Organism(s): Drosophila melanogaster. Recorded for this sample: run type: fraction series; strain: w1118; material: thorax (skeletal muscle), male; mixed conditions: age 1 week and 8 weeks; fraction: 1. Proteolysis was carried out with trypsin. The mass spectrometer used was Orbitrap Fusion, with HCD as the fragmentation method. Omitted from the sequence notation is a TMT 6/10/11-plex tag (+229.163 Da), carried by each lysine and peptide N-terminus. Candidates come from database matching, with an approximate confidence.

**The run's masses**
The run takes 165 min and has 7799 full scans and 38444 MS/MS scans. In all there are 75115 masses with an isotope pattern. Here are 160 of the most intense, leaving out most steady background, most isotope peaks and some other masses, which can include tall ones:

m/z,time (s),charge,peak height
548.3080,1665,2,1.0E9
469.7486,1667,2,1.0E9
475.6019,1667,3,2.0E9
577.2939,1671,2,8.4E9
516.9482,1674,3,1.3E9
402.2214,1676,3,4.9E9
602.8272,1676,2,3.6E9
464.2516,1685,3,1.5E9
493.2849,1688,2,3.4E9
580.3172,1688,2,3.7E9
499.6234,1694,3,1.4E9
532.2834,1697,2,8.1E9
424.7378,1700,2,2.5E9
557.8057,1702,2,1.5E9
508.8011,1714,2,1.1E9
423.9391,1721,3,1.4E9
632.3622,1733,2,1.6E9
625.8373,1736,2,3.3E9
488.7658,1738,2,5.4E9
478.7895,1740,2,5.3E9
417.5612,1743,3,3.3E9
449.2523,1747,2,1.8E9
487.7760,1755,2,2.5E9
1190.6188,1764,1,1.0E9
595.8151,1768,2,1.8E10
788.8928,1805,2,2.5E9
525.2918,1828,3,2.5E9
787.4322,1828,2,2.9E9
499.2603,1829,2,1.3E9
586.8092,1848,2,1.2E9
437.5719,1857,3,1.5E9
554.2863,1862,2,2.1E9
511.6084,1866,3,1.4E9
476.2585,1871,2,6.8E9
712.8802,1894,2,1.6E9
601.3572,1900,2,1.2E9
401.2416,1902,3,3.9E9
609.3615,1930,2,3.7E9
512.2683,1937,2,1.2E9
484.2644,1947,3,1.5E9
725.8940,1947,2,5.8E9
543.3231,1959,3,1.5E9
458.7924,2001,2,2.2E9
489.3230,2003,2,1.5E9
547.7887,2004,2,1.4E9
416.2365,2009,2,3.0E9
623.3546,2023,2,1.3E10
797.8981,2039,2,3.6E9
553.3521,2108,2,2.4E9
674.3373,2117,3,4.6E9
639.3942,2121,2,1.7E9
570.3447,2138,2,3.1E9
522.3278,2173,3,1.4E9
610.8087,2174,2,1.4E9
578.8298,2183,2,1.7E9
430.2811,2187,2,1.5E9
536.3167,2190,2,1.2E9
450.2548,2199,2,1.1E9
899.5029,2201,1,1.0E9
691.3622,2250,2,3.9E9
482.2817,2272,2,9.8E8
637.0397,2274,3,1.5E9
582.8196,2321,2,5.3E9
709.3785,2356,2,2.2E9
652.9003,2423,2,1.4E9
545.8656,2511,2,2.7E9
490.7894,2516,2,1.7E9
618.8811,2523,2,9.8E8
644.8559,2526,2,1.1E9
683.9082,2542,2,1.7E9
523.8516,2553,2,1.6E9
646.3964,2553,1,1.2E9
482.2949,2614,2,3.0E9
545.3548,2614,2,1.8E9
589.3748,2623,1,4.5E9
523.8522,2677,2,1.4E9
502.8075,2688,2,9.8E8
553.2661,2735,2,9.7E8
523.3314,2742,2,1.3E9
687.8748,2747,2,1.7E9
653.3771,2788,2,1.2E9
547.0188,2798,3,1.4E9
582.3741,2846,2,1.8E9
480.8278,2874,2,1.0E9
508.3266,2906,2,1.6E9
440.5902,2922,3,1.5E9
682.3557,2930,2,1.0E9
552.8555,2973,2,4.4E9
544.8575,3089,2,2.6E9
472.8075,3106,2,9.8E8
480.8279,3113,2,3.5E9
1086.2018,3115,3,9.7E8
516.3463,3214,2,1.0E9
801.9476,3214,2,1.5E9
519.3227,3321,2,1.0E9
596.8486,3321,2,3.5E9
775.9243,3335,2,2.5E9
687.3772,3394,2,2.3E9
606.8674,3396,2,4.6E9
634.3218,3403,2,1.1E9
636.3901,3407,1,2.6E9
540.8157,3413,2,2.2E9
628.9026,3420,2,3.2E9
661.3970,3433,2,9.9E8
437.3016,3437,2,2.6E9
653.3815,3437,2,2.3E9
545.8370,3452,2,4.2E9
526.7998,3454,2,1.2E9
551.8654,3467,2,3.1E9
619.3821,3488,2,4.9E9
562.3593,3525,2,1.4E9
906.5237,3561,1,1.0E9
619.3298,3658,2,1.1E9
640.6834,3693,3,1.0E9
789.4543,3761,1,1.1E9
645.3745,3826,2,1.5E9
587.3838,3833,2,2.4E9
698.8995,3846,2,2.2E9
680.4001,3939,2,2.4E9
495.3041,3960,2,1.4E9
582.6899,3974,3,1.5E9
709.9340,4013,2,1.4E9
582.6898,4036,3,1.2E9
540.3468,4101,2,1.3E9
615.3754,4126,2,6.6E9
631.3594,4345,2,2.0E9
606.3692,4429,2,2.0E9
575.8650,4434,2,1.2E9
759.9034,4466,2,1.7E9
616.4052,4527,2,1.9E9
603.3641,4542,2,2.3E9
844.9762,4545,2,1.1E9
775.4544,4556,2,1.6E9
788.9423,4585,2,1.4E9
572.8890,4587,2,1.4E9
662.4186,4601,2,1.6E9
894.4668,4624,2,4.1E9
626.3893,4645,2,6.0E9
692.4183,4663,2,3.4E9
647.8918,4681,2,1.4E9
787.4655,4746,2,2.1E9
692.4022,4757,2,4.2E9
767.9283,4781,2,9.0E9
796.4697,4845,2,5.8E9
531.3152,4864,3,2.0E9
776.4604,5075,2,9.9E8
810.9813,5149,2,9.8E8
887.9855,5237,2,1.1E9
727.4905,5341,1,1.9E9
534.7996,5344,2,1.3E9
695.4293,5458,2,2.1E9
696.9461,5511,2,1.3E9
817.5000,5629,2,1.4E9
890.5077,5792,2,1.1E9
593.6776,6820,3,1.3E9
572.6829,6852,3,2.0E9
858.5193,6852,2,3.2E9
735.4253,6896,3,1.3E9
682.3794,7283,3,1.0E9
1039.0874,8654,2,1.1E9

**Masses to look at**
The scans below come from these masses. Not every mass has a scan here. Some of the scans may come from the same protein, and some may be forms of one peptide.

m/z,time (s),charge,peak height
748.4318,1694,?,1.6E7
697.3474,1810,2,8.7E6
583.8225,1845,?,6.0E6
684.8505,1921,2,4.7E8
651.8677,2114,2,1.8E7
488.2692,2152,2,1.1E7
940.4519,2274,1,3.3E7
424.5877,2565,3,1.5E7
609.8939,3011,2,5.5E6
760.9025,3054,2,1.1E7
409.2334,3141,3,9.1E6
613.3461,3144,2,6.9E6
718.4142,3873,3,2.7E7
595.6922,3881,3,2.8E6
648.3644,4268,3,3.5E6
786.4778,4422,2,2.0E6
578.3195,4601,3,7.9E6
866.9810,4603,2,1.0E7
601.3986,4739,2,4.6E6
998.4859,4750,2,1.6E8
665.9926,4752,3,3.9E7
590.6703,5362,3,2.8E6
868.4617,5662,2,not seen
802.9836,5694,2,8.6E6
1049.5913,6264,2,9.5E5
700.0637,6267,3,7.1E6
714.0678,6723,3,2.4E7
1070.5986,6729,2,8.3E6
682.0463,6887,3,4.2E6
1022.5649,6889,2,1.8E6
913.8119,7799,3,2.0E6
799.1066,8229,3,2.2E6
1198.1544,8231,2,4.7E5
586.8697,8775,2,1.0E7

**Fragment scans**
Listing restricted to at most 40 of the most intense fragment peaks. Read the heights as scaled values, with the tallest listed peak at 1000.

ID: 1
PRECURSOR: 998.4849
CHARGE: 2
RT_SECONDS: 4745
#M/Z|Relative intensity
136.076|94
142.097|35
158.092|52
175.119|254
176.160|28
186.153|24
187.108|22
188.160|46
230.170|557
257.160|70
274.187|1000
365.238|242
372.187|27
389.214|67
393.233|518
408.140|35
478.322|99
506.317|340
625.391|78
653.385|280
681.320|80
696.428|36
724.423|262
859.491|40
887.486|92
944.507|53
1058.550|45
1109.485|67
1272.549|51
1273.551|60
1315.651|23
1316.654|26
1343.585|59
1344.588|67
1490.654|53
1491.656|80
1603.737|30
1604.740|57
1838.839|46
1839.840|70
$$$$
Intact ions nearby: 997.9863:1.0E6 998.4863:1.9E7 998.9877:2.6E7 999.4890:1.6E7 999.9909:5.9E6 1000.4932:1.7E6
Matched peaks: 175.119 is y_1; 274.187 is y_2; 389.214 is y_3; 681.320 is y_5; 1109.485 is y_9; 1272.549 is y_10; 1343.585 is y_11; 1490.654 is y_12; 1603.737 is y_13; 393.233 is b_1; 506.317 is b_2; 653.385 is b_3; 724.423 is b_4; 887.486 is b_5; 944.507 is b_6; 1058.550 is b_7; 1315.651 is b_9; 158.092 is y_1-NH3; 257.160 is y_2-NH3; 372.187 is y_3-NH3; 365.238 is a_1; 478.322 is a_2; 625.391 is a_3; 696.428 is a_4; 859.491 is a_5; 408.140 is internal-YED; 136.076 is Imm-Y; 230.170 is whole tag; 1273.551 is y_10 isotope; 1316.654 is b_9 isotope; 1344.588 is y_11 isotope; 1491.656 is y_12 isotope; 1604.740 is y_13 isotope
Best candidate: YLFAYGNQEYEDVR
How sure: 0.99
Protein: Glutathione S-transferase S1 (GstS1, P41043)

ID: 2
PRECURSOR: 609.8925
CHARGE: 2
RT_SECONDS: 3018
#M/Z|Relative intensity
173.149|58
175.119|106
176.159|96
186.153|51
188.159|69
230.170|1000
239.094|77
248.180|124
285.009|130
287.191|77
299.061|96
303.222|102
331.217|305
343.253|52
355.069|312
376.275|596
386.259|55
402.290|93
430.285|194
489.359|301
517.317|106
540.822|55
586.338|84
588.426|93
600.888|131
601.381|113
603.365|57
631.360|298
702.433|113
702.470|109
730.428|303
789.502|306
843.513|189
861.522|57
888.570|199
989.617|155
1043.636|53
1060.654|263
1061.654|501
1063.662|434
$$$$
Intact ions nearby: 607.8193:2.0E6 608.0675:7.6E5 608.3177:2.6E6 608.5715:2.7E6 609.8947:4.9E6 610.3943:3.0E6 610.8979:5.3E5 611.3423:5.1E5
Matched peaks: 376.275 is y_1; 489.359 is y_2; 588.426 is y_3; 702.470 is y_4; 789.502 is y_5; 888.570 is y_6; 331.217 is b_1; 430.285 is b_2; 517.317 is b_3; 631.360 is b_4; 730.428 is b_5; 843.513 is b_6; 303.222 is a_1; 402.290 is a_2; 603.365 is a_4; 702.433 is a_5; 600.888 is prec-H2O 2+; 601.381 is prec-NH3 2+; 230.170 is whole tag
Best candidate: TVSNVLK
How sure: 0.99
Protein: Putative 1-phosphatidylinositol 3-phosphate 5-kinase (fab1, O96838)

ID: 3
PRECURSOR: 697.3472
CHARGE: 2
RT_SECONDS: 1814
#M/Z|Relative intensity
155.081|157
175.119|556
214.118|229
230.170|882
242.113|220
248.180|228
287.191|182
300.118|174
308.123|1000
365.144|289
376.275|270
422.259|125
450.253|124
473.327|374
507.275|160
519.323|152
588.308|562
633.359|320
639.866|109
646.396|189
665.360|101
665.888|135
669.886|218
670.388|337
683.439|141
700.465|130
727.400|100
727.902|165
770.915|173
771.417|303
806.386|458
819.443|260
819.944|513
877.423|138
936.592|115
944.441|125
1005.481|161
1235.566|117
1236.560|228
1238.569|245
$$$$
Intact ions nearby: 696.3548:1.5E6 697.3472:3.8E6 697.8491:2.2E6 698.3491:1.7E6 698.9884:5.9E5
Matched peaks: 175.119 is y_1; 588.308 is y_5; 944.441 is y_9; 287.191 is b_1; 450.253 is b_2; 507.275 is b_3; 806.386 is b_6; 877.423 is b_7; 1005.481 is b_8; 422.259 is a_2; 242.113 is internal-GPS; 300.118 is internal-PSD; 230.170 is whole tag
Best candidate: GYGPSDAQVDR
How sure: 0.99
Protein: LD02310p (Dmel\CG4080, Q9VSX7)

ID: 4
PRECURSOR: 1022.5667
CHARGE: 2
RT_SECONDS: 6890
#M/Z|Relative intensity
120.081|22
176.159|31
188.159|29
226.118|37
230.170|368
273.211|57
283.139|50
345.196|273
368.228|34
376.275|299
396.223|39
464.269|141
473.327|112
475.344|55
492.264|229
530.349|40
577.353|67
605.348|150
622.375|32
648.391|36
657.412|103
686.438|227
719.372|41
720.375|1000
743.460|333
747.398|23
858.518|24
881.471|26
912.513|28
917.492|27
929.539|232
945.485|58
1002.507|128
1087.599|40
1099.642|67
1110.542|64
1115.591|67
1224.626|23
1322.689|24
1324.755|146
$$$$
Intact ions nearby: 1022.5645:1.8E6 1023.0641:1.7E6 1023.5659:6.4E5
Matched peaks: 376.275 is y_1; 475.344 is y_2; 686.438 is y_4; 743.460 is y_5; 929.539 is y_6; 1099.642 is y_8; 1324.755 is y_10; 345.196 is b_1; 492.264 is b_2; 605.348 is b_3; 720.375 is b_4; 945.485 is b_6; 1002.507 is b_7; 1115.591 is b_8; 912.513 is y_6-NH3; 464.269 is a_2; 577.353 is a_3; 917.492 is a_6; 1087.599 is a_8; 226.118 is internal-PQ; 283.139 is internal-PQG; 396.223 is internal-PQGI; 120.081 is Imm-F; 230.170 is whole tag
Best candidate: DFLDPQGIWGPNVK
How sure: 0.99
Protein: Ero1-like protein (Ero1L, Q9V3A6)

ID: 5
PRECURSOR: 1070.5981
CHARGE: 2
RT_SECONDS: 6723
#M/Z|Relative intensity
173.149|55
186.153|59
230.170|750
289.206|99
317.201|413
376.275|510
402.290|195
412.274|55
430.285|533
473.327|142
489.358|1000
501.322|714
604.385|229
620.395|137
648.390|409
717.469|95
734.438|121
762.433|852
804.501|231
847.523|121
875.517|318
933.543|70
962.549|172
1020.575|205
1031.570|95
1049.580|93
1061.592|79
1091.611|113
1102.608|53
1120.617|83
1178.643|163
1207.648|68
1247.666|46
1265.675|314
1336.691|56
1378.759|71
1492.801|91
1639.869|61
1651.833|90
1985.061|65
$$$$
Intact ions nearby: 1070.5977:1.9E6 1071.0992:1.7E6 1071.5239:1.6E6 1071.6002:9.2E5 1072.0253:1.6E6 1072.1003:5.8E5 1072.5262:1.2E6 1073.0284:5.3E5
Matched peaks: 376.275 is y_1; 489.358 is y_2; 604.385 is y_3; 717.469 is y_4; 804.501 is y_5; 933.543 is y_6; 1020.575 is y_7; 1091.611 is y_8; 1178.643 is y_9; 1265.675 is y_10; 1378.759 is y_11; 1492.801 is y_12; 1639.869 is y_13; 317.201 is b_1; 430.285 is b_2; 501.322 is b_3; 648.390 is b_4; 762.433 is b_5; 875.517 is b_6; 962.549 is b_7; 1049.580 is b_8; 1120.617 is b_9; 1207.648 is b_10; 1336.691 is b_11; 1651.833 is b_14; 1247.666 is y_10-H2O; 412.274 is b_2-H2O; 1031.570 is b_8-H2O; 1102.608 is b_9-H2O; 289.206 is a_1; 402.290 is a_2; 473.327 is a_3; 620.395 is a_4; 734.438 is a_5; 847.523 is a_6; 1061.592 is prec-H2O 2+; 230.170 is whole tag
Best candidate: SLAFNISSASESLDLK
How sure: 0.99
Protein: GH07286p (Dmel\CG13850, Q9VD14)

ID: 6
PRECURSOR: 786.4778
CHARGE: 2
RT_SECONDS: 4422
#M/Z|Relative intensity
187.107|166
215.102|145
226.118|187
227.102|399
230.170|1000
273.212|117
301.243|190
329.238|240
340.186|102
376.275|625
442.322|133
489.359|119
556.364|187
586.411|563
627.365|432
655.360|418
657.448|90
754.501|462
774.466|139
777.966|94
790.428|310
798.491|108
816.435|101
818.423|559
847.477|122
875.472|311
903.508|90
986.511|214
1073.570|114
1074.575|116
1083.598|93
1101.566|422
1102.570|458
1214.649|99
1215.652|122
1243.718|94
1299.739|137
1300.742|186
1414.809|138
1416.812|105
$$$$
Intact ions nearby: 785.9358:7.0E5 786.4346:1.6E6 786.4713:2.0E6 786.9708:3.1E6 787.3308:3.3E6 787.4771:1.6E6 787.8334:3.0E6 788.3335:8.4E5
Matched peaks: 376.275 is y_1; 489.359 is y_2; 774.466 is y_5; 903.508 is y_6; 1243.718 is y_9; 329.238 is b_1; 442.322 is b_2; 556.364 is b_3; 798.491 is b_5; 1083.598 is b_8; 301.243 is a_1; 777.966 is prec-NH3 2+; 230.170 is whole tag
Best candidate: VLNLEGNNIK
How sure: 0.99
Protein: Centrosomal protein of 97 kDa (Cep97, Q9VQV7)

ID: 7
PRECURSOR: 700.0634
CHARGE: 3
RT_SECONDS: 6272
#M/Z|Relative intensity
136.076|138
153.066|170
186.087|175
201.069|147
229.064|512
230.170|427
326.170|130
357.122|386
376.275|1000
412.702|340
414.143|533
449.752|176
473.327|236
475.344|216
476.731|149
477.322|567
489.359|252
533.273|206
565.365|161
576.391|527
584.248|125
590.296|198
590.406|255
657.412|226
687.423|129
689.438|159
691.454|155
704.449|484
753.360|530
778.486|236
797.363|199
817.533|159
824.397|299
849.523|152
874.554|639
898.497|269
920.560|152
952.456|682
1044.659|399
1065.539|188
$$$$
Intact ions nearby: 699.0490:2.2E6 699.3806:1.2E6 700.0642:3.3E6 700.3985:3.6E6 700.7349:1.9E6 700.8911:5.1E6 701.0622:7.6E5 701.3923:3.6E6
Matched peaks: 376.275 is y_1; 477.322 is y_2; 590.406 is y_3; 691.454 is y_4; 778.486 is y_5; 849.523 is y_6; 920.560 is y_7; 590.296 is b_4; 753.360 is b_5; 824.397 is b_6; 952.456 is b_7; 1065.539 is b_8; 136.076 is Imm-Y; 230.170 is whole tag
Best candidate: ADSSYAQLLAASTLTK
How sure: 0.99
Protein: Ran-binding protein 16 (Ranbp16, Q9GQN0)

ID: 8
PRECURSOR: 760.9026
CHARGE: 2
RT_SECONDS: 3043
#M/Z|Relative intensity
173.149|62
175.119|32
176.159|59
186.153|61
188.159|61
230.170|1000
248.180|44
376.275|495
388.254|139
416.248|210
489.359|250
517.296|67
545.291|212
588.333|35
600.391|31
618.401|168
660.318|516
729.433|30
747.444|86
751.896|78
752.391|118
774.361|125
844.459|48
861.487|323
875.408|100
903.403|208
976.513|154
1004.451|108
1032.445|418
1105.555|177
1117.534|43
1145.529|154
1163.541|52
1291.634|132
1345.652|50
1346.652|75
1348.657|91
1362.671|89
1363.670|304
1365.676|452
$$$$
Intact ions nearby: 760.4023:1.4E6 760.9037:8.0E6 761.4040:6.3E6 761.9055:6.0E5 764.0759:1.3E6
Matched peaks: 376.275 is y_1; 489.359 is y_2; 618.401 is y_3; 747.444 is y_4; 861.487 is y_5; 976.513 is y_6; 1105.555 is y_7; 416.248 is b_1; 545.291 is b_2; 660.318 is b_3; 774.361 is b_4; 903.403 is b_5; 1032.445 is b_6; 1145.529 is b_7; 600.391 is y_3-H2O; 729.433 is y_4-H2O; 844.459 is y_5-NH3; 388.254 is a_1; 517.296 is a_2; 875.408 is a_5; 1004.451 is a_6; 1117.534 is a_7; 751.896 is prec-H2O 2+; 752.391 is prec-NH3 2+; 230.170 is whole tag
Best candidate: WEDNEEIK
How sure: 0.99
Protein: N-acyl-aliphatic-L-amino acid amidohydrolase (CG17109-RA, B7FNK6)

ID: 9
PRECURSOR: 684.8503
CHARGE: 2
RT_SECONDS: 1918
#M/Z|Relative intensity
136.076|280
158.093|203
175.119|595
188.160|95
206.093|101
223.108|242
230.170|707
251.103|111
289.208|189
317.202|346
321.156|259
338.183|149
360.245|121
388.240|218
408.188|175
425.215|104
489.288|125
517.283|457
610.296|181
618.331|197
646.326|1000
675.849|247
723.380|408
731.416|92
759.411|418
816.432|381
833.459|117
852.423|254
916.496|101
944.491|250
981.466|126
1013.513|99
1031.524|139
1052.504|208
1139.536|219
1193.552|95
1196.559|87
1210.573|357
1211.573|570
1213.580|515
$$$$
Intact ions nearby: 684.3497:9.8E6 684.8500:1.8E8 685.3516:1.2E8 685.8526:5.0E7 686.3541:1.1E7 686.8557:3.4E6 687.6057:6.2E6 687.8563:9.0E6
Matched peaks: 175.119 is y_1; 338.183 is y_2; 425.215 is y_3; 610.296 is y_5; 723.380 is y_6; 852.423 is y_7; 981.466 is y_8; 1052.504 is y_9; 317.202 is b_1; 388.240 is b_2; 517.283 is b_3; 646.326 is b_4; 759.411 is b_5; 816.432 is b_6; 944.491 is b_7; 1031.524 is b_8; 158.093 is y_1-NH3; 321.156 is y_2-NH3; 408.188 is y_3-NH3; 1013.513 is b_8-H2O; 289.208 is a_1; 360.245 is a_2; 489.288 is a_3; 618.331 is a_4; 731.416 is a_5; 916.496 is a_7; 675.849 is prec-H2O 2+; 223.108 is internal-SY-CO; 251.103 is internal-SY; 136.076 is Imm-Y; 230.170 is whole tag
Best candidate: SAEELGQSYR
How sure: 0.99
Protein: Uncharacterized protein, isoform A (CG32950, Q9VBC1)

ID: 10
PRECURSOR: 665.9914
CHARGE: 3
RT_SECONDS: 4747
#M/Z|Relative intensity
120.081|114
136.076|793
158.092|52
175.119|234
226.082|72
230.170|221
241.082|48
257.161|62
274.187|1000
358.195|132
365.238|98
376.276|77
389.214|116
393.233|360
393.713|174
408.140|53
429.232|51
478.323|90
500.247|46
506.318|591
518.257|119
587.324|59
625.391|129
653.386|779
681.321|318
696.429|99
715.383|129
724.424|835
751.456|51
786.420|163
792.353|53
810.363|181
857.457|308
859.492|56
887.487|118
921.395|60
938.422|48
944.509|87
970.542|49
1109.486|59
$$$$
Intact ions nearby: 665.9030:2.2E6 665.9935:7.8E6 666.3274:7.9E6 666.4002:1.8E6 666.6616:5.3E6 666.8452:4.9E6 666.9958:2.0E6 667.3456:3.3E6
Same neutral mass as scan 1, at another charge and at about the same time. Recurring here: that scan's b_4, b_5, b_6, y_1, y_2, y_3, y_5 and y_9.
Matched peaks: 175.119 is y_1; 274.187 is y_2; 389.214 is y_3; 518.257 is y_4; 681.321 is y_5; 810.363 is y_6; 938.422 is y_7; 1109.486 is y_9; 393.233 is b_1; 506.318 is b_2; 653.386 is b_3; 724.424 is b_4; 887.487 is b_5; 944.509 is b_6; 158.092 is y_1-NH3; 257.161 is y_2-NH3; 500.247 is y_4-H2O; 792.353 is y_6-H2O; 921.395 is y_7-NH3; 365.238 is a_1; 478.323 is a_2; 625.391 is a_3; 696.429 is a_4; 859.492 is a_5; 408.140 is internal-YED; 120.081 is Imm-F; 136.076 is Imm-Y; 230.170 is whole tag
Best candidate: YLFAYGNQEYEDVR
How sure: 0.99
Protein: Glutathione S-transferase S1 (GstS1, P41043)

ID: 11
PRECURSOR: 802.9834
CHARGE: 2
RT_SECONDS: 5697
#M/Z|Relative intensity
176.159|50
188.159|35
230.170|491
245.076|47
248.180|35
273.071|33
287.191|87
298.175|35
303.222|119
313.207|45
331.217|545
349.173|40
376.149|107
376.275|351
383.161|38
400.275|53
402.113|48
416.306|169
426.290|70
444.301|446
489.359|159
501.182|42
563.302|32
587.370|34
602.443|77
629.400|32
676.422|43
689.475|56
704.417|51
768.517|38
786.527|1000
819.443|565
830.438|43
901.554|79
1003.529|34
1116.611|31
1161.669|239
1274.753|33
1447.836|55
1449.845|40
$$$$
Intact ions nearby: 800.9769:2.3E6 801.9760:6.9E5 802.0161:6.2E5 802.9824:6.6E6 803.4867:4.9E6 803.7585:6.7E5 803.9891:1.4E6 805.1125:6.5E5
Matched peaks: 376.275 is y_1; 489.359 is y_2; 602.443 is y_3; 689.475 is y_4; 786.527 is y_5; 901.554 is y_6; 1161.669 is y_8; 1274.753 is y_9; 331.217 is b_1; 444.301 is b_2; 704.417 is b_4; 819.443 is b_5; 1003.529 is b_7; 1116.611 is b_8; 768.517 is y_5-H2O; 426.290 is b_2-H2O; 303.222 is a_1; 416.306 is a_2; 676.422 is a_4; 298.175 is internal-PSL; 376.149 is internal-PYD; 230.170 is whole tag
Best candidate: TLPYDPSLLK
How sure: 0.99
Protein: deoxyribose-phosphate aldolase (Dera, Q7K209)

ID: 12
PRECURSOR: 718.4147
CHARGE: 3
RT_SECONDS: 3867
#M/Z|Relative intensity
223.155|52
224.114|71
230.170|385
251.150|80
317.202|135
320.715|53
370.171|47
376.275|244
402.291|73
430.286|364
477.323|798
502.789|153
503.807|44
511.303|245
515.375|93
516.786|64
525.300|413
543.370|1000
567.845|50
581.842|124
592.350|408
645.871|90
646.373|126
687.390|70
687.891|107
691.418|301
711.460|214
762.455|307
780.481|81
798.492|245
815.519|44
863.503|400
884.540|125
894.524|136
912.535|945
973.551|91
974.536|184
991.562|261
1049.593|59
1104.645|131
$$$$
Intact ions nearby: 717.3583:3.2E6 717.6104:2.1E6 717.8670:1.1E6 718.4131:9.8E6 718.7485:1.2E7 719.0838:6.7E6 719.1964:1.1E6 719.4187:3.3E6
Matched peaks: 376.275 is y_1; 477.323 is y_2; 592.350 is y_3; 691.418 is y_4; 762.455 is y_5; 863.503 is y_6; 991.562 is y_7; 1104.645 is y_8; 317.202 is b_1; 430.286 is b_2; 543.370 is b_3; 711.460 is b_5; 798.492 is b_6; 912.535 is b_7; 1049.593 is b_8; 525.300 is b_8 2+; 581.842 is b_9 2+; 645.871 is b_10 2+; 973.551 is y_7-H2O; 974.536 is y_7-NH3; 780.481 is b_6-H2O; 894.524 is b_7-H2O; 516.786 is b_8-NH3 2+; 687.390 is b_11-H2O 2+; 402.291 is a_2; 515.375 is a_3; 884.540 is a_7; 223.155 is internal-HL-CO; 251.150 is internal-HL; 370.171 is internal-PASN; 230.170 is whole tag; 646.373 is b_10 2+ isotope; 687.891 is b_11-H2O 2+ isotope
Best candidate: SLLPASNHLQTAVDTK
How sure: 0.99
Protein: GH07286p (Dmel\CG13850, Q9VD14)

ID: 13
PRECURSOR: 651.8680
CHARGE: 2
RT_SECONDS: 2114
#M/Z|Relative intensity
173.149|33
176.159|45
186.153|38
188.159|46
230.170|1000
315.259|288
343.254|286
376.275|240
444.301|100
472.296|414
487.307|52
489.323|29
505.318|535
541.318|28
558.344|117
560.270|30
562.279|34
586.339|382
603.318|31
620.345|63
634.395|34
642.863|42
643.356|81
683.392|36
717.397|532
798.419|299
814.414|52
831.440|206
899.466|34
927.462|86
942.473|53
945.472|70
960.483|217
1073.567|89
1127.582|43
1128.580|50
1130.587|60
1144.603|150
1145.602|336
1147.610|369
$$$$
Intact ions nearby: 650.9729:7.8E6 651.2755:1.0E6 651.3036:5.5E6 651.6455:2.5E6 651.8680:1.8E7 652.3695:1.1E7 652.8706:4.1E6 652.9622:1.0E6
Matched peaks: 376.275 is y_1; 505.318 is y_2; 620.345 is y_3; 717.397 is y_4; 831.440 is y_5; 960.483 is y_6; 343.254 is b_1; 472.296 is b_2; 586.339 is b_3; 683.392 is b_4; 798.419 is b_5; 927.462 is b_6; 487.307 is y_2-H2O; 603.318 is y_3-NH3; 814.414 is y_5-NH3; 942.473 is y_6-H2O; 315.259 is a_1; 444.301 is a_2; 558.344 is a_3; 899.466 is a_6; 642.863 is prec-H2O 2+; 643.356 is prec-NH3 2+; 230.170 is whole tag
Best candidate: IENPDEK
How sure: 0.99
Protein: N-acetylgalactosaminyltransferase 4 (Pgant4, Q8IA42)

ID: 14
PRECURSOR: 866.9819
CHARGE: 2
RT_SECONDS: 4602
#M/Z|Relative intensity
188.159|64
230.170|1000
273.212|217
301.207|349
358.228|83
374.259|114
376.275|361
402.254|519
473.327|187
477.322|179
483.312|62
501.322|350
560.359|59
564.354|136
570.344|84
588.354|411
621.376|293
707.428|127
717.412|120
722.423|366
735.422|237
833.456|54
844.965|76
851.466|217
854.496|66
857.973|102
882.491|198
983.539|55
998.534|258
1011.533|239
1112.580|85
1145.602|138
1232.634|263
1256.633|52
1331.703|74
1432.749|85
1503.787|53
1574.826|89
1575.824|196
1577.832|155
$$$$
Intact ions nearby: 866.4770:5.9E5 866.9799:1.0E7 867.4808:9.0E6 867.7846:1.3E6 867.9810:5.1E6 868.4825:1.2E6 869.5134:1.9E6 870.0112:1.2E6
Matched peaks: 376.275 is y_1; 477.322 is y_2; 564.354 is y_3; 621.376 is y_4; 722.423 is y_5; 851.466 is y_6; 998.534 is y_7; 1145.602 is y_8; 1232.634 is y_9; 1331.703 is y_10; 1432.749 is y_11; 301.207 is b_1; 402.254 is b_2; 501.322 is b_3; 588.354 is b_4; 735.422 is b_5; 882.491 is b_6; 1011.533 is b_7; 1112.580 is b_8; 1256.633 is b_10; 833.456 is y_6-H2O; 483.312 is b_3-H2O; 570.344 is b_4-H2O; 717.412 is b_5-H2O; 273.212 is a_1; 374.259 is a_2; 473.327 is a_3; 560.359 is a_4; 707.428 is a_5; 854.496 is a_6; 983.539 is a_7; 857.973 is prec-H2O 2+; 230.170 is whole tag
Best candidate: ATVSFFETGSTK
How sure: 0.99
Protein: Amun, isoform A (Amun, Q9VYV4)

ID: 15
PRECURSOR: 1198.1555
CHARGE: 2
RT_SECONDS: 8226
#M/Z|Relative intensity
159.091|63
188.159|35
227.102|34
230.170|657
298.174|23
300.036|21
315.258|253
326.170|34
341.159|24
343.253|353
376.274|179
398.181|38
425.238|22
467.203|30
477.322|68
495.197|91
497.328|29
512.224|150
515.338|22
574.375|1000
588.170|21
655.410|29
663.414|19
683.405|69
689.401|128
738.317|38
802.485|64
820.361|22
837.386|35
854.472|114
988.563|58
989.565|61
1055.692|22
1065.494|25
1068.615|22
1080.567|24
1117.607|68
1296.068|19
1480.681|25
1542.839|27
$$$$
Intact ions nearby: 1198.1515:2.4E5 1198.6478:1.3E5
Matched peaks: 376.274 is y_1; 477.322 is y_2; 574.375 is y_3; 689.401 is y_4; 802.485 is y_5; 988.563 is y_6; 1117.607 is y_7; 343.253 is b_1; 497.328 is b_3; 683.405 is b_4; 854.472 is b_6; 1080.567 is b_8; 315.258 is a_1; 655.410 is a_4; 227.102 is internal-PE; 326.170 is internal-PEV; 341.159 is internal-PGW; 398.181 is internal-PGWG; 425.238 is internal-PEVV; 512.224 is internal-PGWGN; 159.091 is Imm-W; 230.170 is whole tag; 989.565 is y_6 isotope
Best candidate: IPGWGNPEVVEWIDPTK
How sure: 0.99
Protein: LP10114p (CG18858-RA, C3KGK6)

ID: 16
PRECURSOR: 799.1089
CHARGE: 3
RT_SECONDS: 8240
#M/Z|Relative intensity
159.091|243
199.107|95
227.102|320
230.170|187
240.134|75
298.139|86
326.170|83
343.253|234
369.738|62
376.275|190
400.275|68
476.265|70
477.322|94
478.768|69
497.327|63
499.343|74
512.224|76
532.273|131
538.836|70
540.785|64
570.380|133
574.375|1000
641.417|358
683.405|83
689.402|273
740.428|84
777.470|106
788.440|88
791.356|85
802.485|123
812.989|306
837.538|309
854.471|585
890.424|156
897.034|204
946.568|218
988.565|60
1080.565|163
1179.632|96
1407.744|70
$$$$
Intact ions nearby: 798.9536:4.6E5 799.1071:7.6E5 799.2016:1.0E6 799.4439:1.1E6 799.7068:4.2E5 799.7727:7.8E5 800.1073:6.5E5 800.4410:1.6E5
Same neutral mass as scan 15, at another charge and at about the same time. The peaks in common include scan 15's b_6, b_8, y_1, y_2, y_3, y_4, y_5 and y_6.
Matched peaks: 376.275 is y_1; 477.322 is y_2; 574.375 is y_3; 689.402 is y_4; 802.485 is y_5; 988.565 is y_6; 343.253 is b_1; 497.327 is b_3; 683.405 is b_4; 740.428 is b_5; 854.471 is b_6; 1080.565 is b_8; 1179.632 is b_9; 1407.744 is b_11; 199.107 is internal-PT; 227.102 is internal-PE; 326.170 is internal-PEV; 512.224 is internal-PGWGN; 159.091 is Imm-W; 230.170 is whole tag
Best candidate: IPGWGNPEVVEWIDPTK
How sure: 0.99
Protein: LP10114p (CG18858-RA, C3KGK6)

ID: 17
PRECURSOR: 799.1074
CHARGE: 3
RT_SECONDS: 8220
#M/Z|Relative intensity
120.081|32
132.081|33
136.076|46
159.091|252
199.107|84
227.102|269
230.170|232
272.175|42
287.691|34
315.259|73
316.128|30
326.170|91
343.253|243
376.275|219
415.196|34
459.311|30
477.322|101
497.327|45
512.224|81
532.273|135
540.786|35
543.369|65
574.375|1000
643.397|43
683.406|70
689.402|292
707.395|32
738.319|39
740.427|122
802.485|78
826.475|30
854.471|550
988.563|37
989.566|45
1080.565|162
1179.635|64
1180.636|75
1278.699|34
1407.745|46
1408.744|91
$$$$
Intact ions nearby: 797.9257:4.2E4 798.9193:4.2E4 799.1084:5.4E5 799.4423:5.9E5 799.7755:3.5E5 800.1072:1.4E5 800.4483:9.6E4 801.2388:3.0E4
The same neutral mass as scan 15, in a different charge state and at about the same time. The peaks in common include that scan's b_6, b_8, y_1, y_2, y_3, y_4, y_5 and y_6.
Matched peaks: 376.275 is y_1; 477.322 is y_2; 574.375 is y_3; 287.691 is y_3 2+; 689.402 is y_4; 802.485 is y_5; 988.563 is y_6; 343.253 is b_1; 497.327 is b_3; 683.406 is b_4; 740.427 is b_5; 854.471 is b_6; 1080.565 is b_8; 1179.635 is b_9; 1278.699 is b_10; 1407.745 is b_11; 459.311 is y_2-H2O; 315.259 is a_1; 826.475 is a_6; 199.107 is internal-PT; 227.102 is internal-PE; 316.128 is internal-EW; 326.170 is internal-PEV; 415.196 is internal-VEW; 512.224 is internal-PGWGN; 159.091 is Imm-W; 230.170 is whole tag; 989.566 is y_6 isotope; 1180.636 is b_9 isotope
Best candidate: IPGWGNPEVVEWIDPTK
How sure: 0.99
Protein: LP10114p (CG18858-RA, C3KGK6)

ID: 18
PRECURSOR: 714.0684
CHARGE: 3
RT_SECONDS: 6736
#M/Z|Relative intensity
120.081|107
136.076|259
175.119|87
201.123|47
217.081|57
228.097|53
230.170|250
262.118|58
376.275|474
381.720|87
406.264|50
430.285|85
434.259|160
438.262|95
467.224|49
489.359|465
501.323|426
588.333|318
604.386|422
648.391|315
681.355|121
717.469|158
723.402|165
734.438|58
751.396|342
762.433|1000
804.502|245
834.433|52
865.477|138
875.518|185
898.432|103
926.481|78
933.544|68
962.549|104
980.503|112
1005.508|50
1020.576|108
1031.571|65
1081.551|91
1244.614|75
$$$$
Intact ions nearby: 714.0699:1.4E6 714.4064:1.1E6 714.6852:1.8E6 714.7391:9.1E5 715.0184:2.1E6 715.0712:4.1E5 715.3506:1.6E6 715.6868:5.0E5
The same neutral mass as scan 5, at another charge and at about the same time. The peaks in common include that scan's b_7, y_1, y_2, y_3, y_4, y_5, y_6 and y_7.
Matched peaks: 376.275 is y_1; 489.359 is y_2; 604.386 is y_3; 717.469 is y_4; 804.502 is y_5; 933.544 is y_6; 1020.576 is y_7; 430.285 is b_2; 501.323 is b_3; 648.391 is b_4; 762.433 is b_5; 875.518 is b_6; 962.549 is b_7; 1031.571 is b_8-H2O; 734.438 is a_5; 201.123 is internal-IS; 217.081 is internal-SE; 262.118 is internal-FN; 120.081 is Imm-F; 230.170 is whole tag
Best candidate: SLAFNISSASESLDLK
How sure: 0.99
Protein: GH07286p (Dmel\CG13850, Q9VD14)
Likely co-fragmented peptide: GFPGYM[+15.9949]YTDLATIYER [z=3] - 175.119 is y_1; 434.259 is b_2; 467.224 is y_3; 588.333 is b_4; 681.355 is y_5; 751.396 is b_5; 865.477 is y_7; 898.432 is b_6; 980.503 is y_8; 1081.551 is y_9; 1244.614 is y_10

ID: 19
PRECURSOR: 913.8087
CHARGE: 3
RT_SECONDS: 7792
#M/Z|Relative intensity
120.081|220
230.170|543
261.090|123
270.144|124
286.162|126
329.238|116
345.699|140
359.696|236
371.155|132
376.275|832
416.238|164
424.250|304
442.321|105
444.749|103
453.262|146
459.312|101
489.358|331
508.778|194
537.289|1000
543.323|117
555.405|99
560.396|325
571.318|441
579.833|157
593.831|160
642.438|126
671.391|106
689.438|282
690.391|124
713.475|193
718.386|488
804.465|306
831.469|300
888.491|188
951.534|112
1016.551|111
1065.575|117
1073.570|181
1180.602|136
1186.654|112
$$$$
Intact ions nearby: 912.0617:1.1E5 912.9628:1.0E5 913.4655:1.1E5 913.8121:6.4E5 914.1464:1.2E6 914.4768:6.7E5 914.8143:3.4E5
Matched peaks: 376.275 is y_1; 489.358 is y_2; 560.396 is y_3; 689.438 is y_4; 804.465 is y_5; 951.534 is y_6; 1065.575 is y_7; 1180.602 is y_8; 424.250 is b_2; 571.318 is b_3; 286.162 is b_3 2+; 718.386 is b_4; 359.696 is b_4 2+; 831.469 is b_5; 416.238 is b_5 2+; 888.491 is b_6; 444.749 is b_6 2+; 1016.551 is b_7; 508.778 is b_7 2+; 1073.570 is b_8; 537.289 is b_8 2+; 1186.654 is b_9; 593.831 is b_9 2+; 543.323 is a_3; 690.391 is a_4; 261.090 is internal-ME; 120.081 is Imm-F; 230.170 is whole tag
Best candidate: GHFFLGQGLMEIDNFDEAIK
How sure: 0.99
Protein: E3 ubiquitin-protein ligase CHIP (STUB1, Q9XYW6)

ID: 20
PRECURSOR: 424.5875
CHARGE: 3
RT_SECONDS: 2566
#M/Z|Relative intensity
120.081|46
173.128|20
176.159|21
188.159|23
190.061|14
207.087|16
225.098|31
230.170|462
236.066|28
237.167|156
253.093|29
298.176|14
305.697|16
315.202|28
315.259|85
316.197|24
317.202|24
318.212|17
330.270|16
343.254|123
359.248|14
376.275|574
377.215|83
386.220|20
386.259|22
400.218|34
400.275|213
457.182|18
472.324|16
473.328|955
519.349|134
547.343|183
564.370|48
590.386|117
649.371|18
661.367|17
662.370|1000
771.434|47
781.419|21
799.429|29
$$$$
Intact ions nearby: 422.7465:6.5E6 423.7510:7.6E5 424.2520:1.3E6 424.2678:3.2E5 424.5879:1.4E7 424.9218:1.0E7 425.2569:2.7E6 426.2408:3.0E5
Matched peaks: 376.275 is y_1; 473.328 is y_2; 237.167 is y_2 2+; 305.697 is y_3 2+; 343.254 is b_1; 400.275 is b_2; 547.343 is b_3; 662.370 is b_4; 799.429 is b_5; 400.218 is b_5 2+; 359.248 is y_1-NH3; 781.419 is b_5-H2O; 315.259 is a_1; 519.349 is a_3; 771.434 is a_5; 225.098 is internal-DH-CO; 253.093 is internal-DH; 457.182 is internal-GFDH; 120.081 is Imm-F; 230.170 is whole tag
Best candidate: LGFDHPK
How sure: 0.99
Protein: UDP-N-acetylglucosamine diphosphorylase (mmy, Q8IGT8)

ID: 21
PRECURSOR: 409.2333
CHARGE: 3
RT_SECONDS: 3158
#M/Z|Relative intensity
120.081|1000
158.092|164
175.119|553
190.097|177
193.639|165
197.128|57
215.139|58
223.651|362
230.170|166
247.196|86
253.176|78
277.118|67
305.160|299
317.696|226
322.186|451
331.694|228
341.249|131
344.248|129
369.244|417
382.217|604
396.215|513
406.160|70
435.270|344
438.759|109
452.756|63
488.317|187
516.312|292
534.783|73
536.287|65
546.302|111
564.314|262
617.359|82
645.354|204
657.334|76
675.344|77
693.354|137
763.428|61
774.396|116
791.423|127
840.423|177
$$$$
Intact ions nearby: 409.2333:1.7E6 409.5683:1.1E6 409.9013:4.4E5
Matched peaks: 175.119 is y_1; 322.186 is y_2; 435.270 is y_3; 564.314 is y_4; 693.354 is y_5; 840.423 is y_6; 193.639 is b_1 2+; 331.694 is b_3 2+; 791.423 is b_4; 396.215 is b_4 2+; 452.756 is b_5 2+; 158.092 is y_1-NH3; 305.160 is y_2-NH3; 546.302 is y_4-H2O; 675.344 is y_5-H2O; 516.312 is b_2-NH3; 645.354 is b_3-NH3; 774.396 is b_4-NH3; 763.428 is a_4; 277.118 is internal-FE; 406.160 is internal-FEE; 120.081 is Imm-F; 230.170 is whole tag
Best candidate: RFEEIFR
How sure: 0.99
Protein: Epidermal growth factor receptor pathway substrate clone 15, isoform A (Eps-15, Q9W111)

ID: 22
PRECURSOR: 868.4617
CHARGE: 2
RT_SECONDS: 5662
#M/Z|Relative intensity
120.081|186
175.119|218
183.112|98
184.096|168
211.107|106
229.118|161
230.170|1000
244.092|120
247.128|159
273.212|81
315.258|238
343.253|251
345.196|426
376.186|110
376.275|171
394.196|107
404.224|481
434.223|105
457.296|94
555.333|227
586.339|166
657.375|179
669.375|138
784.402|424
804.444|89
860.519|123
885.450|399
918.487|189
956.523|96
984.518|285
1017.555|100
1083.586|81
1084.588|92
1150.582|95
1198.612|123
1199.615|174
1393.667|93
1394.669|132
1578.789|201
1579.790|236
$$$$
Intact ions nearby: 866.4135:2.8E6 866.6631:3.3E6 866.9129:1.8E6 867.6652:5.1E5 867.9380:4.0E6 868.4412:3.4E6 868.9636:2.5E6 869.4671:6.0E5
Matched peaks: 175.119 is y_1; 404.224 is y_4; 1150.582 is y_11; 1393.667 is y_13; 343.253 is b_1; 457.296 is b_2; 586.339 is b_3; 657.375 is b_4; 804.444 is b_5; 918.487 is b_6; 1017.555 is b_7; 315.258 is a_1; 120.081 is Imm-F; 230.170 is whole tag; 1394.669 is y_13 isotope
Best candidate: INEAFNVLSDASAR
How sure: 0.99
Protein: J domain-containing protein (Dmel\CG32640, Q8I079)

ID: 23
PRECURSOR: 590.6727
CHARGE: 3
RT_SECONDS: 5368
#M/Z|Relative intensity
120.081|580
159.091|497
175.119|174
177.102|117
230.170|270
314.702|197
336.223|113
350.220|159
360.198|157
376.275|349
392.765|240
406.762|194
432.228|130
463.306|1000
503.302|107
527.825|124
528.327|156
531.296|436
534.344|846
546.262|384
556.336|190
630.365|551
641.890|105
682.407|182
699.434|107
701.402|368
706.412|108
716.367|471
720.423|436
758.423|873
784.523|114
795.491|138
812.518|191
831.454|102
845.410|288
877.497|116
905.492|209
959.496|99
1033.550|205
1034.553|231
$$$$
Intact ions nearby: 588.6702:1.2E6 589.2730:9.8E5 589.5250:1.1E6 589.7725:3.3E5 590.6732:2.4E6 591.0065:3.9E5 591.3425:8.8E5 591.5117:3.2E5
Matched peaks: 175.119 is y_1; 360.198 is y_3; 546.262 is y_5; 716.367 is y_7; 845.410 is y_8; 314.702 is b_3 2+; 699.434 is b_4; 350.220 is b_4 2+; 812.518 is b_5; 406.762 is b_5 2+; 463.306 is b_6 2+; 527.825 is b_7 2+; 556.336 is b_8 2+; 682.407 is b_4-NH3; 795.491 is b_5-NH3; 784.523 is a_5; 230.170 is whole tag; 528.327 is b_7 2+ isotope
Best candidate: RIEALLEGLGEANR
How sure: 0.99
Protein: LD07728p (Dmel\CG6683, Q9VSL0)

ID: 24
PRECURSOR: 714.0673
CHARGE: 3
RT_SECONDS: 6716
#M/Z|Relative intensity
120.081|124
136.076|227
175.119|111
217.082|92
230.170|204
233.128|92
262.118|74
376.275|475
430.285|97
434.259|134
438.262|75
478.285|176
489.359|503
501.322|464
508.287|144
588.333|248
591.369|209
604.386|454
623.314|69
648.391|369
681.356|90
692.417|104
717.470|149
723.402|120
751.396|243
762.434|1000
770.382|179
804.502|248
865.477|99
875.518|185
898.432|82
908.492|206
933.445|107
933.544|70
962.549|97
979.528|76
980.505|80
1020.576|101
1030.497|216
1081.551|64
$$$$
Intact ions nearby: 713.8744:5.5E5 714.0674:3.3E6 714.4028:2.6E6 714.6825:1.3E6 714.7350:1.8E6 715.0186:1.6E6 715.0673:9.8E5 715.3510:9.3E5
The same neutral mass as scan 5, at another charge and at about the same time. Shared peaks include that scan's b_7, y_1, y_2, y_3, y_4, y_5, y_6 and y_7.
Matched peaks: 376.275 is y_1; 489.359 is y_2; 604.386 is y_3; 717.470 is y_4; 804.502 is y_5; 933.544 is y_6; 1020.576 is y_7; 430.285 is b_2; 501.322 is b_3; 648.391 is b_4; 762.434 is b_5; 875.518 is b_6; 962.549 is b_7; 217.082 is internal-SE; 262.118 is internal-FN; 120.081 is Imm-F; 230.170 is whole tag
Best candidate: SLAFNISSASESLDLK
How sure: 0.99
Protein: GH07286p (Dmel\CG13850, Q9VD14)
Likely co-fragmented peptide: GFPGYM[+15.9949]YTDLATIYER [z=3] - 175.119 is y_1; 434.259 is b_2; 588.333 is b_4; 681.356 is y_5; 751.396 is b_5; 865.477 is y_7; 898.432 is b_6; 980.505 is y_8; 1081.551 is y_9

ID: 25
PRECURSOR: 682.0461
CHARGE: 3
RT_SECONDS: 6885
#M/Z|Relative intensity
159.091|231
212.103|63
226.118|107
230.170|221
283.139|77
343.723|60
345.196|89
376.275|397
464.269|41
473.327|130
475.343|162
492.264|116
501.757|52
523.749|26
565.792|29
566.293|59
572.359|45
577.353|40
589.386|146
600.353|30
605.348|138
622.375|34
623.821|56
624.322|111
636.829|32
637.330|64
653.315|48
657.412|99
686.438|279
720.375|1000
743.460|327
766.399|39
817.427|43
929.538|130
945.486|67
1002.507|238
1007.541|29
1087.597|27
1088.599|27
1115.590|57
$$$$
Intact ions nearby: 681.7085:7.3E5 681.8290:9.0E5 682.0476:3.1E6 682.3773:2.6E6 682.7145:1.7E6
The same neutral mass as scan 4, at another charge and at about the same time. The peaks in common include scan 4's b_6, b_7, b_8, y_1, y_2, y_4, y_5 and y_6.
Matched peaks: 376.275 is y_1; 475.343 is y_2; 589.386 is y_3; 686.438 is y_4; 343.723 is y_4 2+; 743.460 is y_5; 929.538 is y_6; 345.196 is b_1; 492.264 is b_2; 605.348 is b_3; 720.375 is b_4; 817.427 is b_5; 945.486 is b_6; 1002.507 is b_7; 1115.590 is b_8; 572.359 is y_3-NH3; 464.269 is a_2; 577.353 is a_3; 1087.597 is a_8; 212.103 is internal-PN; 226.118 is internal-PQ; 283.139 is internal-PQG; 159.091 is Imm-W; 230.170 is whole tag; 1088.599 is a_8 isotope
Best candidate: DFLDPQGIWGPNVK
How sure: 0.99
Protein: Ero1-like protein (Ero1L, Q9V3A6)

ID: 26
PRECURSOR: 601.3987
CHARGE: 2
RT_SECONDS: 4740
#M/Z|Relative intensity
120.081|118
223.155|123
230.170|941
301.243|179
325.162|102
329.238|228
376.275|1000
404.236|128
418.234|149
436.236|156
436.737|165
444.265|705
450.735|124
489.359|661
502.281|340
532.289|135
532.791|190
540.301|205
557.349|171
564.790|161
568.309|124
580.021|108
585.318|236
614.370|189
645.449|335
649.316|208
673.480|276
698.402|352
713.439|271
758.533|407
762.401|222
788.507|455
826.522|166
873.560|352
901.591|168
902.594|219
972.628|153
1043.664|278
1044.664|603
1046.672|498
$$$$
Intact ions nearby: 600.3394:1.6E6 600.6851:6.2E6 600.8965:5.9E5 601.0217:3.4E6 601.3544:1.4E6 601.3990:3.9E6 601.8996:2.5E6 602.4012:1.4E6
Matched peaks: 376.275 is y_1; 489.359 is y_2; 645.449 is y_4; 758.533 is y_5; 873.560 is y_6; 329.238 is b_1; 444.265 is b_2; 557.349 is b_3; 614.370 is b_4; 713.439 is b_5; 826.522 is b_6; 301.243 is a_1; 230.170 is whole tag
Best candidate: VDIGVLK
How sure: 0.99
Protein: Protein painting of fourth (Pof, Q9W123)
Likely co-fragmented peptide: SGQM[+15.9949]LHIDALIK [z=3] - 502.281 is b_3; 649.316 is b_4; 673.480 is y_4; 762.401 is b_5; 788.507 is y_5; 901.591 is y_6

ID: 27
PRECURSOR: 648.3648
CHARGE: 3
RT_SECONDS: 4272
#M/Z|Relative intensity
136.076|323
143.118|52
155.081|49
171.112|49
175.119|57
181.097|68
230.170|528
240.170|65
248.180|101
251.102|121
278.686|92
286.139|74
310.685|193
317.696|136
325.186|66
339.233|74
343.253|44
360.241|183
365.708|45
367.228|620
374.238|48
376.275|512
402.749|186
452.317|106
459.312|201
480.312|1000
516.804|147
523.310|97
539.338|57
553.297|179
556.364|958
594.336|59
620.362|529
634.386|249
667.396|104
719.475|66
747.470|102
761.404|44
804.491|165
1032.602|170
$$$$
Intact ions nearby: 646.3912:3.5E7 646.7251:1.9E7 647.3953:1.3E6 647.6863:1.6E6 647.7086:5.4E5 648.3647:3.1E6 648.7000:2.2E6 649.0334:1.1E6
Matched peaks: 376.275 is y_1; 523.310 is y_2; 620.362 is y_3; 310.685 is y_3 2+; 367.228 is b_1; 480.312 is b_2; 634.386 is b_4; 317.696 is b_4 2+; 747.470 is b_5; 374.238 is b_5 2+; 804.491 is b_6; 402.749 is b_6 2+; 1032.602 is b_8; 516.804 is b_8 2+; 459.312 is y_2-CH4SO; 556.364 is y_3-CH4SO; 278.686 is y_3-CH4SO 2+; 339.233 is a_1; 452.317 is a_2; 719.475 is a_5; 143.118 is internal-GI-CO; 155.081 is internal-PG; 171.112 is internal-GI; 286.139 is internal-GLD; 325.186 is internal-PGIG; 553.297 is internal-PGIGLD; 136.076 is Imm-Y; 230.170 is whole tag
Best candidate: HIPGIGLDYQPM[+15.9949]K
How sure: 0.99
Protein: IP06563p (Dmel\CG13856, Q9VD16)

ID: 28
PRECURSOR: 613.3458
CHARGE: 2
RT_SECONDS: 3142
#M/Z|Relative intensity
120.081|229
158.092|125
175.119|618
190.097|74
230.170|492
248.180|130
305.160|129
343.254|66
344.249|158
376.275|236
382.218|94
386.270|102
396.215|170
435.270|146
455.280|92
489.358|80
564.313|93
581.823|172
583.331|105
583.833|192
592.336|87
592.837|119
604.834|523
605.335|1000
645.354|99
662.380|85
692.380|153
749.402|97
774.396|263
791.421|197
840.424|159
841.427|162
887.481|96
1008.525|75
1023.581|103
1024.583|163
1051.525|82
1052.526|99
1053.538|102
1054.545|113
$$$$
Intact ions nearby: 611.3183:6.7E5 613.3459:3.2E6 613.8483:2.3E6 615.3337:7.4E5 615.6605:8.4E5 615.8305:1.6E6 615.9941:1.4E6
The same neutral mass as scan 21, in a different charge state and at about the same time. The peaks in common include that scan's b_4, b_4 2+, y_1, y_3, y_4 and y_6.
Matched peaks: 175.119 is y_1; 435.270 is y_3; 564.313 is y_4; 840.424 is y_6; 386.270 is b_1; 662.380 is b_3; 791.421 is b_4; 396.215 is b_4 2+; 158.092 is y_1-NH3; 305.160 is y_2-NH3; 645.354 is b_3-NH3; 774.396 is b_4-NH3; 887.481 is b_5-NH3; 604.834 is prec-NH3 2+; 120.081 is Imm-F; 230.170 is whole tag; 841.427 is y_6 isotope
Best candidate: RFEEIFR
How sure: 0.98
Protein: Epidermal growth factor receptor pathway substrate clone 15, isoform A (Eps-15, Q9W111)

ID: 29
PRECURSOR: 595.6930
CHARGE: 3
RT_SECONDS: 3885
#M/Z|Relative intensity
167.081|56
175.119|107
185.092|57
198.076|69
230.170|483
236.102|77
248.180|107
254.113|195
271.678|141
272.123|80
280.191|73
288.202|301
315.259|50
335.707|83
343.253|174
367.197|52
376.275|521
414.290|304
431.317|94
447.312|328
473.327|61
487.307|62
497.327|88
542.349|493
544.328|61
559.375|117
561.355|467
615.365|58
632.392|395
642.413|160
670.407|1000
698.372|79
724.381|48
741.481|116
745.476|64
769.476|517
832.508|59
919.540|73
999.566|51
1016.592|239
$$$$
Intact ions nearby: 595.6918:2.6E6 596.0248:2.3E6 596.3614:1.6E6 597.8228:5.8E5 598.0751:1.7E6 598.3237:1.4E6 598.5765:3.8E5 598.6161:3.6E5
Matched peaks: 376.275 is y_1; 447.312 is y_2; 561.355 is y_3; 632.392 is y_4; 745.476 is y_5; 832.508 is y_6; 919.540 is y_7; 1016.592 is y_8; 343.253 is b_1; 414.290 is b_2; 542.349 is b_3; 670.407 is b_4; 769.476 is b_5; 544.328 is y_3-NH3; 615.365 is y_4-NH3; 999.566 is y_8-NH3; 315.259 is a_1; 642.413 is a_4; 741.481 is a_5; 167.081 is internal-PS-H2O; 185.092 is internal-PS; 254.113 is internal-PSS-H2O; 272.123 is internal-PSS; 230.170 is whole tag
Best candidate: LAQQVPSSLANAK
How sure: 0.99
Protein: Uncharacterized protein, isoform K (CG18490, X2JGK1)

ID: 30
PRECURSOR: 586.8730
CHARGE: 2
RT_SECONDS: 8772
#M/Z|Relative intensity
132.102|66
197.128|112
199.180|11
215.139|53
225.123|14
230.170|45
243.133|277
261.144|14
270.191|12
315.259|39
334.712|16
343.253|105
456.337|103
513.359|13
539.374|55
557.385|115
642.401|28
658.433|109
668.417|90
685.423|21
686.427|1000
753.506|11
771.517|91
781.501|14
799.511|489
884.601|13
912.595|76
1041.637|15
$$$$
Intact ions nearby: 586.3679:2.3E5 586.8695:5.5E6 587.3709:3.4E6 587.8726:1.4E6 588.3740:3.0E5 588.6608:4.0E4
Matched peaks: 132.102 is y_1; 261.144 is y_2; 343.253 is b_1; 456.337 is b_2; 557.385 is b_3; 686.427 is b_4; 799.511 is b_5; 912.595 is b_6; 1041.637 is b_7; 243.133 is y_2-H2O; 539.374 is b_3-H2O; 668.417 is b_4-H2O; 781.501 is b_5-H2O; 315.259 is a_1; 658.433 is a_4; 771.517 is a_5; 884.601 is a_6; 197.128 is internal-LT-H2O; 215.139 is internal-LT; 230.170 is whole tag
Best candidate: ILTEILEL
How sure: 0.90
Protein: Phosphomannomutase (Pmm2, Q9VTZ6)

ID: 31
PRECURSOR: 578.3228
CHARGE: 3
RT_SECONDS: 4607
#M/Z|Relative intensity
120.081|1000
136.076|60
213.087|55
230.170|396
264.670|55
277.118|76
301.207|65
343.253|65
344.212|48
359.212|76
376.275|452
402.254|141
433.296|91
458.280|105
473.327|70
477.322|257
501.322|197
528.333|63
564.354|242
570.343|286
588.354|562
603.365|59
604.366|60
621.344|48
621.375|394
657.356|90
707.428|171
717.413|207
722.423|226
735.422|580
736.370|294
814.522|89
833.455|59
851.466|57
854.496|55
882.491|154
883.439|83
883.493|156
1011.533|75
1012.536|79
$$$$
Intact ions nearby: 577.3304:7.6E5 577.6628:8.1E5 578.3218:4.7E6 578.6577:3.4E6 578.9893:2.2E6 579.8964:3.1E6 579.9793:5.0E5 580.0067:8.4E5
Same neutral mass as scan 14, at another charge and at about the same time. The peaks in common include that scan's b_6, b_7, y_1, y_2, y_3, y_4, y_5 and y_6.
Matched peaks: 376.275 is y_1; 477.322 is y_2; 564.354 is y_3; 621.375 is y_4; 722.423 is y_5; 851.466 is y_6; 301.207 is b_1; 402.254 is b_2; 501.322 is b_3; 588.354 is b_4; 735.422 is b_5; 882.491 is b_6; 1011.533 is b_7; 603.365 is y_4-H2O; 833.455 is y_6-H2O; 657.356 is y_10-H2O 2+; 570.343 is b_4-H2O; 717.413 is b_5-H2O; 473.327 is a_3; 707.428 is a_5; 854.496 is a_6; 277.118 is internal-FE; 120.081 is Imm-F; 230.170 is whole tag; 883.493 is b_6 isotope; 1012.536 is b_7 isotope
Best candidate: ATVSFFETGSTK
How sure: 0.99
Protein: Amun, isoform A (Amun, Q9VYV4)

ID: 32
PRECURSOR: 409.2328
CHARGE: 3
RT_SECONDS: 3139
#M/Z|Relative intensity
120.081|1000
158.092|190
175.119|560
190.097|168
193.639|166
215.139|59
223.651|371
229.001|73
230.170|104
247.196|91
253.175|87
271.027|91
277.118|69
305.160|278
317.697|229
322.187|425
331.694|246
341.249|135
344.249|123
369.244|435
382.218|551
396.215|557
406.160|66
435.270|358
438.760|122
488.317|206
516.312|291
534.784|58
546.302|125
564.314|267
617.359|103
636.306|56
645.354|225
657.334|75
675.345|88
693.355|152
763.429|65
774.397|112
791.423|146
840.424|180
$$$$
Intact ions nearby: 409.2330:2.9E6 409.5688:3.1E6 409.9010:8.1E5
The same neutral mass as scan 28, in a different charge state and at about the same time. The peaks in common include that scan's b_4, b_4 2+, y_1, y_3, y_4 and y_6.
Matched peaks: 175.119 is y_1; 322.187 is y_2; 435.270 is y_3; 564.314 is y_4; 693.355 is y_5; 840.424 is y_6; 193.639 is b_1 2+; 331.694 is b_3 2+; 791.423 is b_4; 396.215 is b_4 2+; 158.092 is y_1-NH3; 305.160 is y_2-NH3; 546.302 is y_4-H2O; 675.345 is y_5-H2O; 516.312 is b_2-NH3; 645.354 is b_3-NH3; 774.397 is b_4-NH3; 763.429 is a_4; 277.118 is internal-FE; 406.160 is internal-FEE; 120.081 is Imm-F; 230.170 is whole tag
Best candidate: RFEEIFR
How sure: 0.99
Protein: Epidermal growth factor receptor pathway substrate clone 15, isoform A (Eps-15, Q9W111)

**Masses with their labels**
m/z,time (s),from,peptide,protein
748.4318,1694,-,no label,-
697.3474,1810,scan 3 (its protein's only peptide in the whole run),GYGPSDAQVDR,LD02310p (Q9VSX7) (rests on one peptide)
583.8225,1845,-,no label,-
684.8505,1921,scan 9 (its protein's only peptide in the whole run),SAEELGQSYR,"Uncharacterized protein, isoform A (Q9VBC1) (rests on one peptide)"
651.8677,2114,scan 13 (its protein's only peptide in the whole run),IENPDEK,Pgant4 (rests on one peptide)
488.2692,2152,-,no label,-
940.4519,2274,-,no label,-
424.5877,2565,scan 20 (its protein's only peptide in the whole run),LGFDHPK,mmy (rests on one peptide)
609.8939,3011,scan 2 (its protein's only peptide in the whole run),TVSNVLK,fab1 (rests on one peptide)
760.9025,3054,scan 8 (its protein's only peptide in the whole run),WEDNEEIK,N-acyl-aliphatic-L-amino acid amidohydrolase (B7FNK6) (rests on one peptide)
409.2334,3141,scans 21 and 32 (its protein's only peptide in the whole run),RFEEIFR,Eps-15 (rests on one peptide)
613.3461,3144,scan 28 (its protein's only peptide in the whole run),RFEEIFR,Eps-15 (rests on one peptide)
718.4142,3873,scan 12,SLLPASNHLQTAVDTK,GH07286p (Q9VD14)
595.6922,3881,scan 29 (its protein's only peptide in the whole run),LAQQVPSSLANAK,"Uncharacterized protein, isoform K (X2JGK1) (rests on one peptide)"
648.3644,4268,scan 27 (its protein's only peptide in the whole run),HIPGIGLDYQPM[+15.9949]K,IP06563p (Q9VD16) (rests on one peptide)
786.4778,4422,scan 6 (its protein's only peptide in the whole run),VLNLEGNNIK,Cep97 (rests on one peptide)
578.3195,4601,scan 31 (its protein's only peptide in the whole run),ATVSFFETGSTK,Amun (rests on one peptide)
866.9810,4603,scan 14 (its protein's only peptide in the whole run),ATVSFFETGSTK,Amun (rests on one peptide)
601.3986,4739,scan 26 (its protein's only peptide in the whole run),VDIGVLK,Pof (rests on one peptide)
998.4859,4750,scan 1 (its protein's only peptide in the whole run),YLFAYGNQEYEDVR,GstS1 (rests on one peptide)
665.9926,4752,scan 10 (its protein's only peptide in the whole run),YLFAYGNQEYEDVR,GstS1 (rests on one peptide)
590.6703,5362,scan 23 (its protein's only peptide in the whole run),RIEALLEGLGEANR,LD07728p (Q9VSL0) (rests on one peptide)
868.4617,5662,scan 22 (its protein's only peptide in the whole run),INEAFNVLSDASAR,J domain-containing protein (Q8I079) (rests on one peptide)
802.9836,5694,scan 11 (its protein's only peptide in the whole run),TLPYDPSLLK,Dera (rests on one peptide)
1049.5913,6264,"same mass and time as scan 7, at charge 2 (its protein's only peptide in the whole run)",ADSSYAQLLAASTLTK,Ranbp16 (rests on one peptide)
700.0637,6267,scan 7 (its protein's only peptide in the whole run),ADSSYAQLLAASTLTK,Ranbp16 (rests on one peptide)
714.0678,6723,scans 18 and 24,SLAFNISSASESLDLK,GH07286p (Q9VD14)
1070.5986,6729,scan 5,SLAFNISSASESLDLK,GH07286p (Q9VD14)
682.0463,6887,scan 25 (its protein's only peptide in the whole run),DFLDPQGIWGPNVK,Ero1L (rests on one peptide)
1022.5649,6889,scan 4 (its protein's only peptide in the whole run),DFLDPQGIWGPNVK,Ero1L (rests on one peptide)
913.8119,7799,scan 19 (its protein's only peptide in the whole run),GHFFLGQGLMEIDNFDEAIK,STUB1 (rests on one peptide)
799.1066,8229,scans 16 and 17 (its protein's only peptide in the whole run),IPGWGNPEVVEWIDPTK,LP10114p (C3KGK6) (rests on one peptide)
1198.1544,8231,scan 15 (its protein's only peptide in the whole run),IPGWGNPEVVEWIDPTK,LP10114p (C3KGK6) (rests on one peptide)
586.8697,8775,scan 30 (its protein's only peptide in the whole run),ILTEILEL,Pmm2 (rests on one peptide)

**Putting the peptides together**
- Scans 5, 12, 18 and 24: 2 peptides of GH07286p (Dmel\CG13850, Q9VD14). These scans cover residues 225-240 and 451-466 of its 564 residues.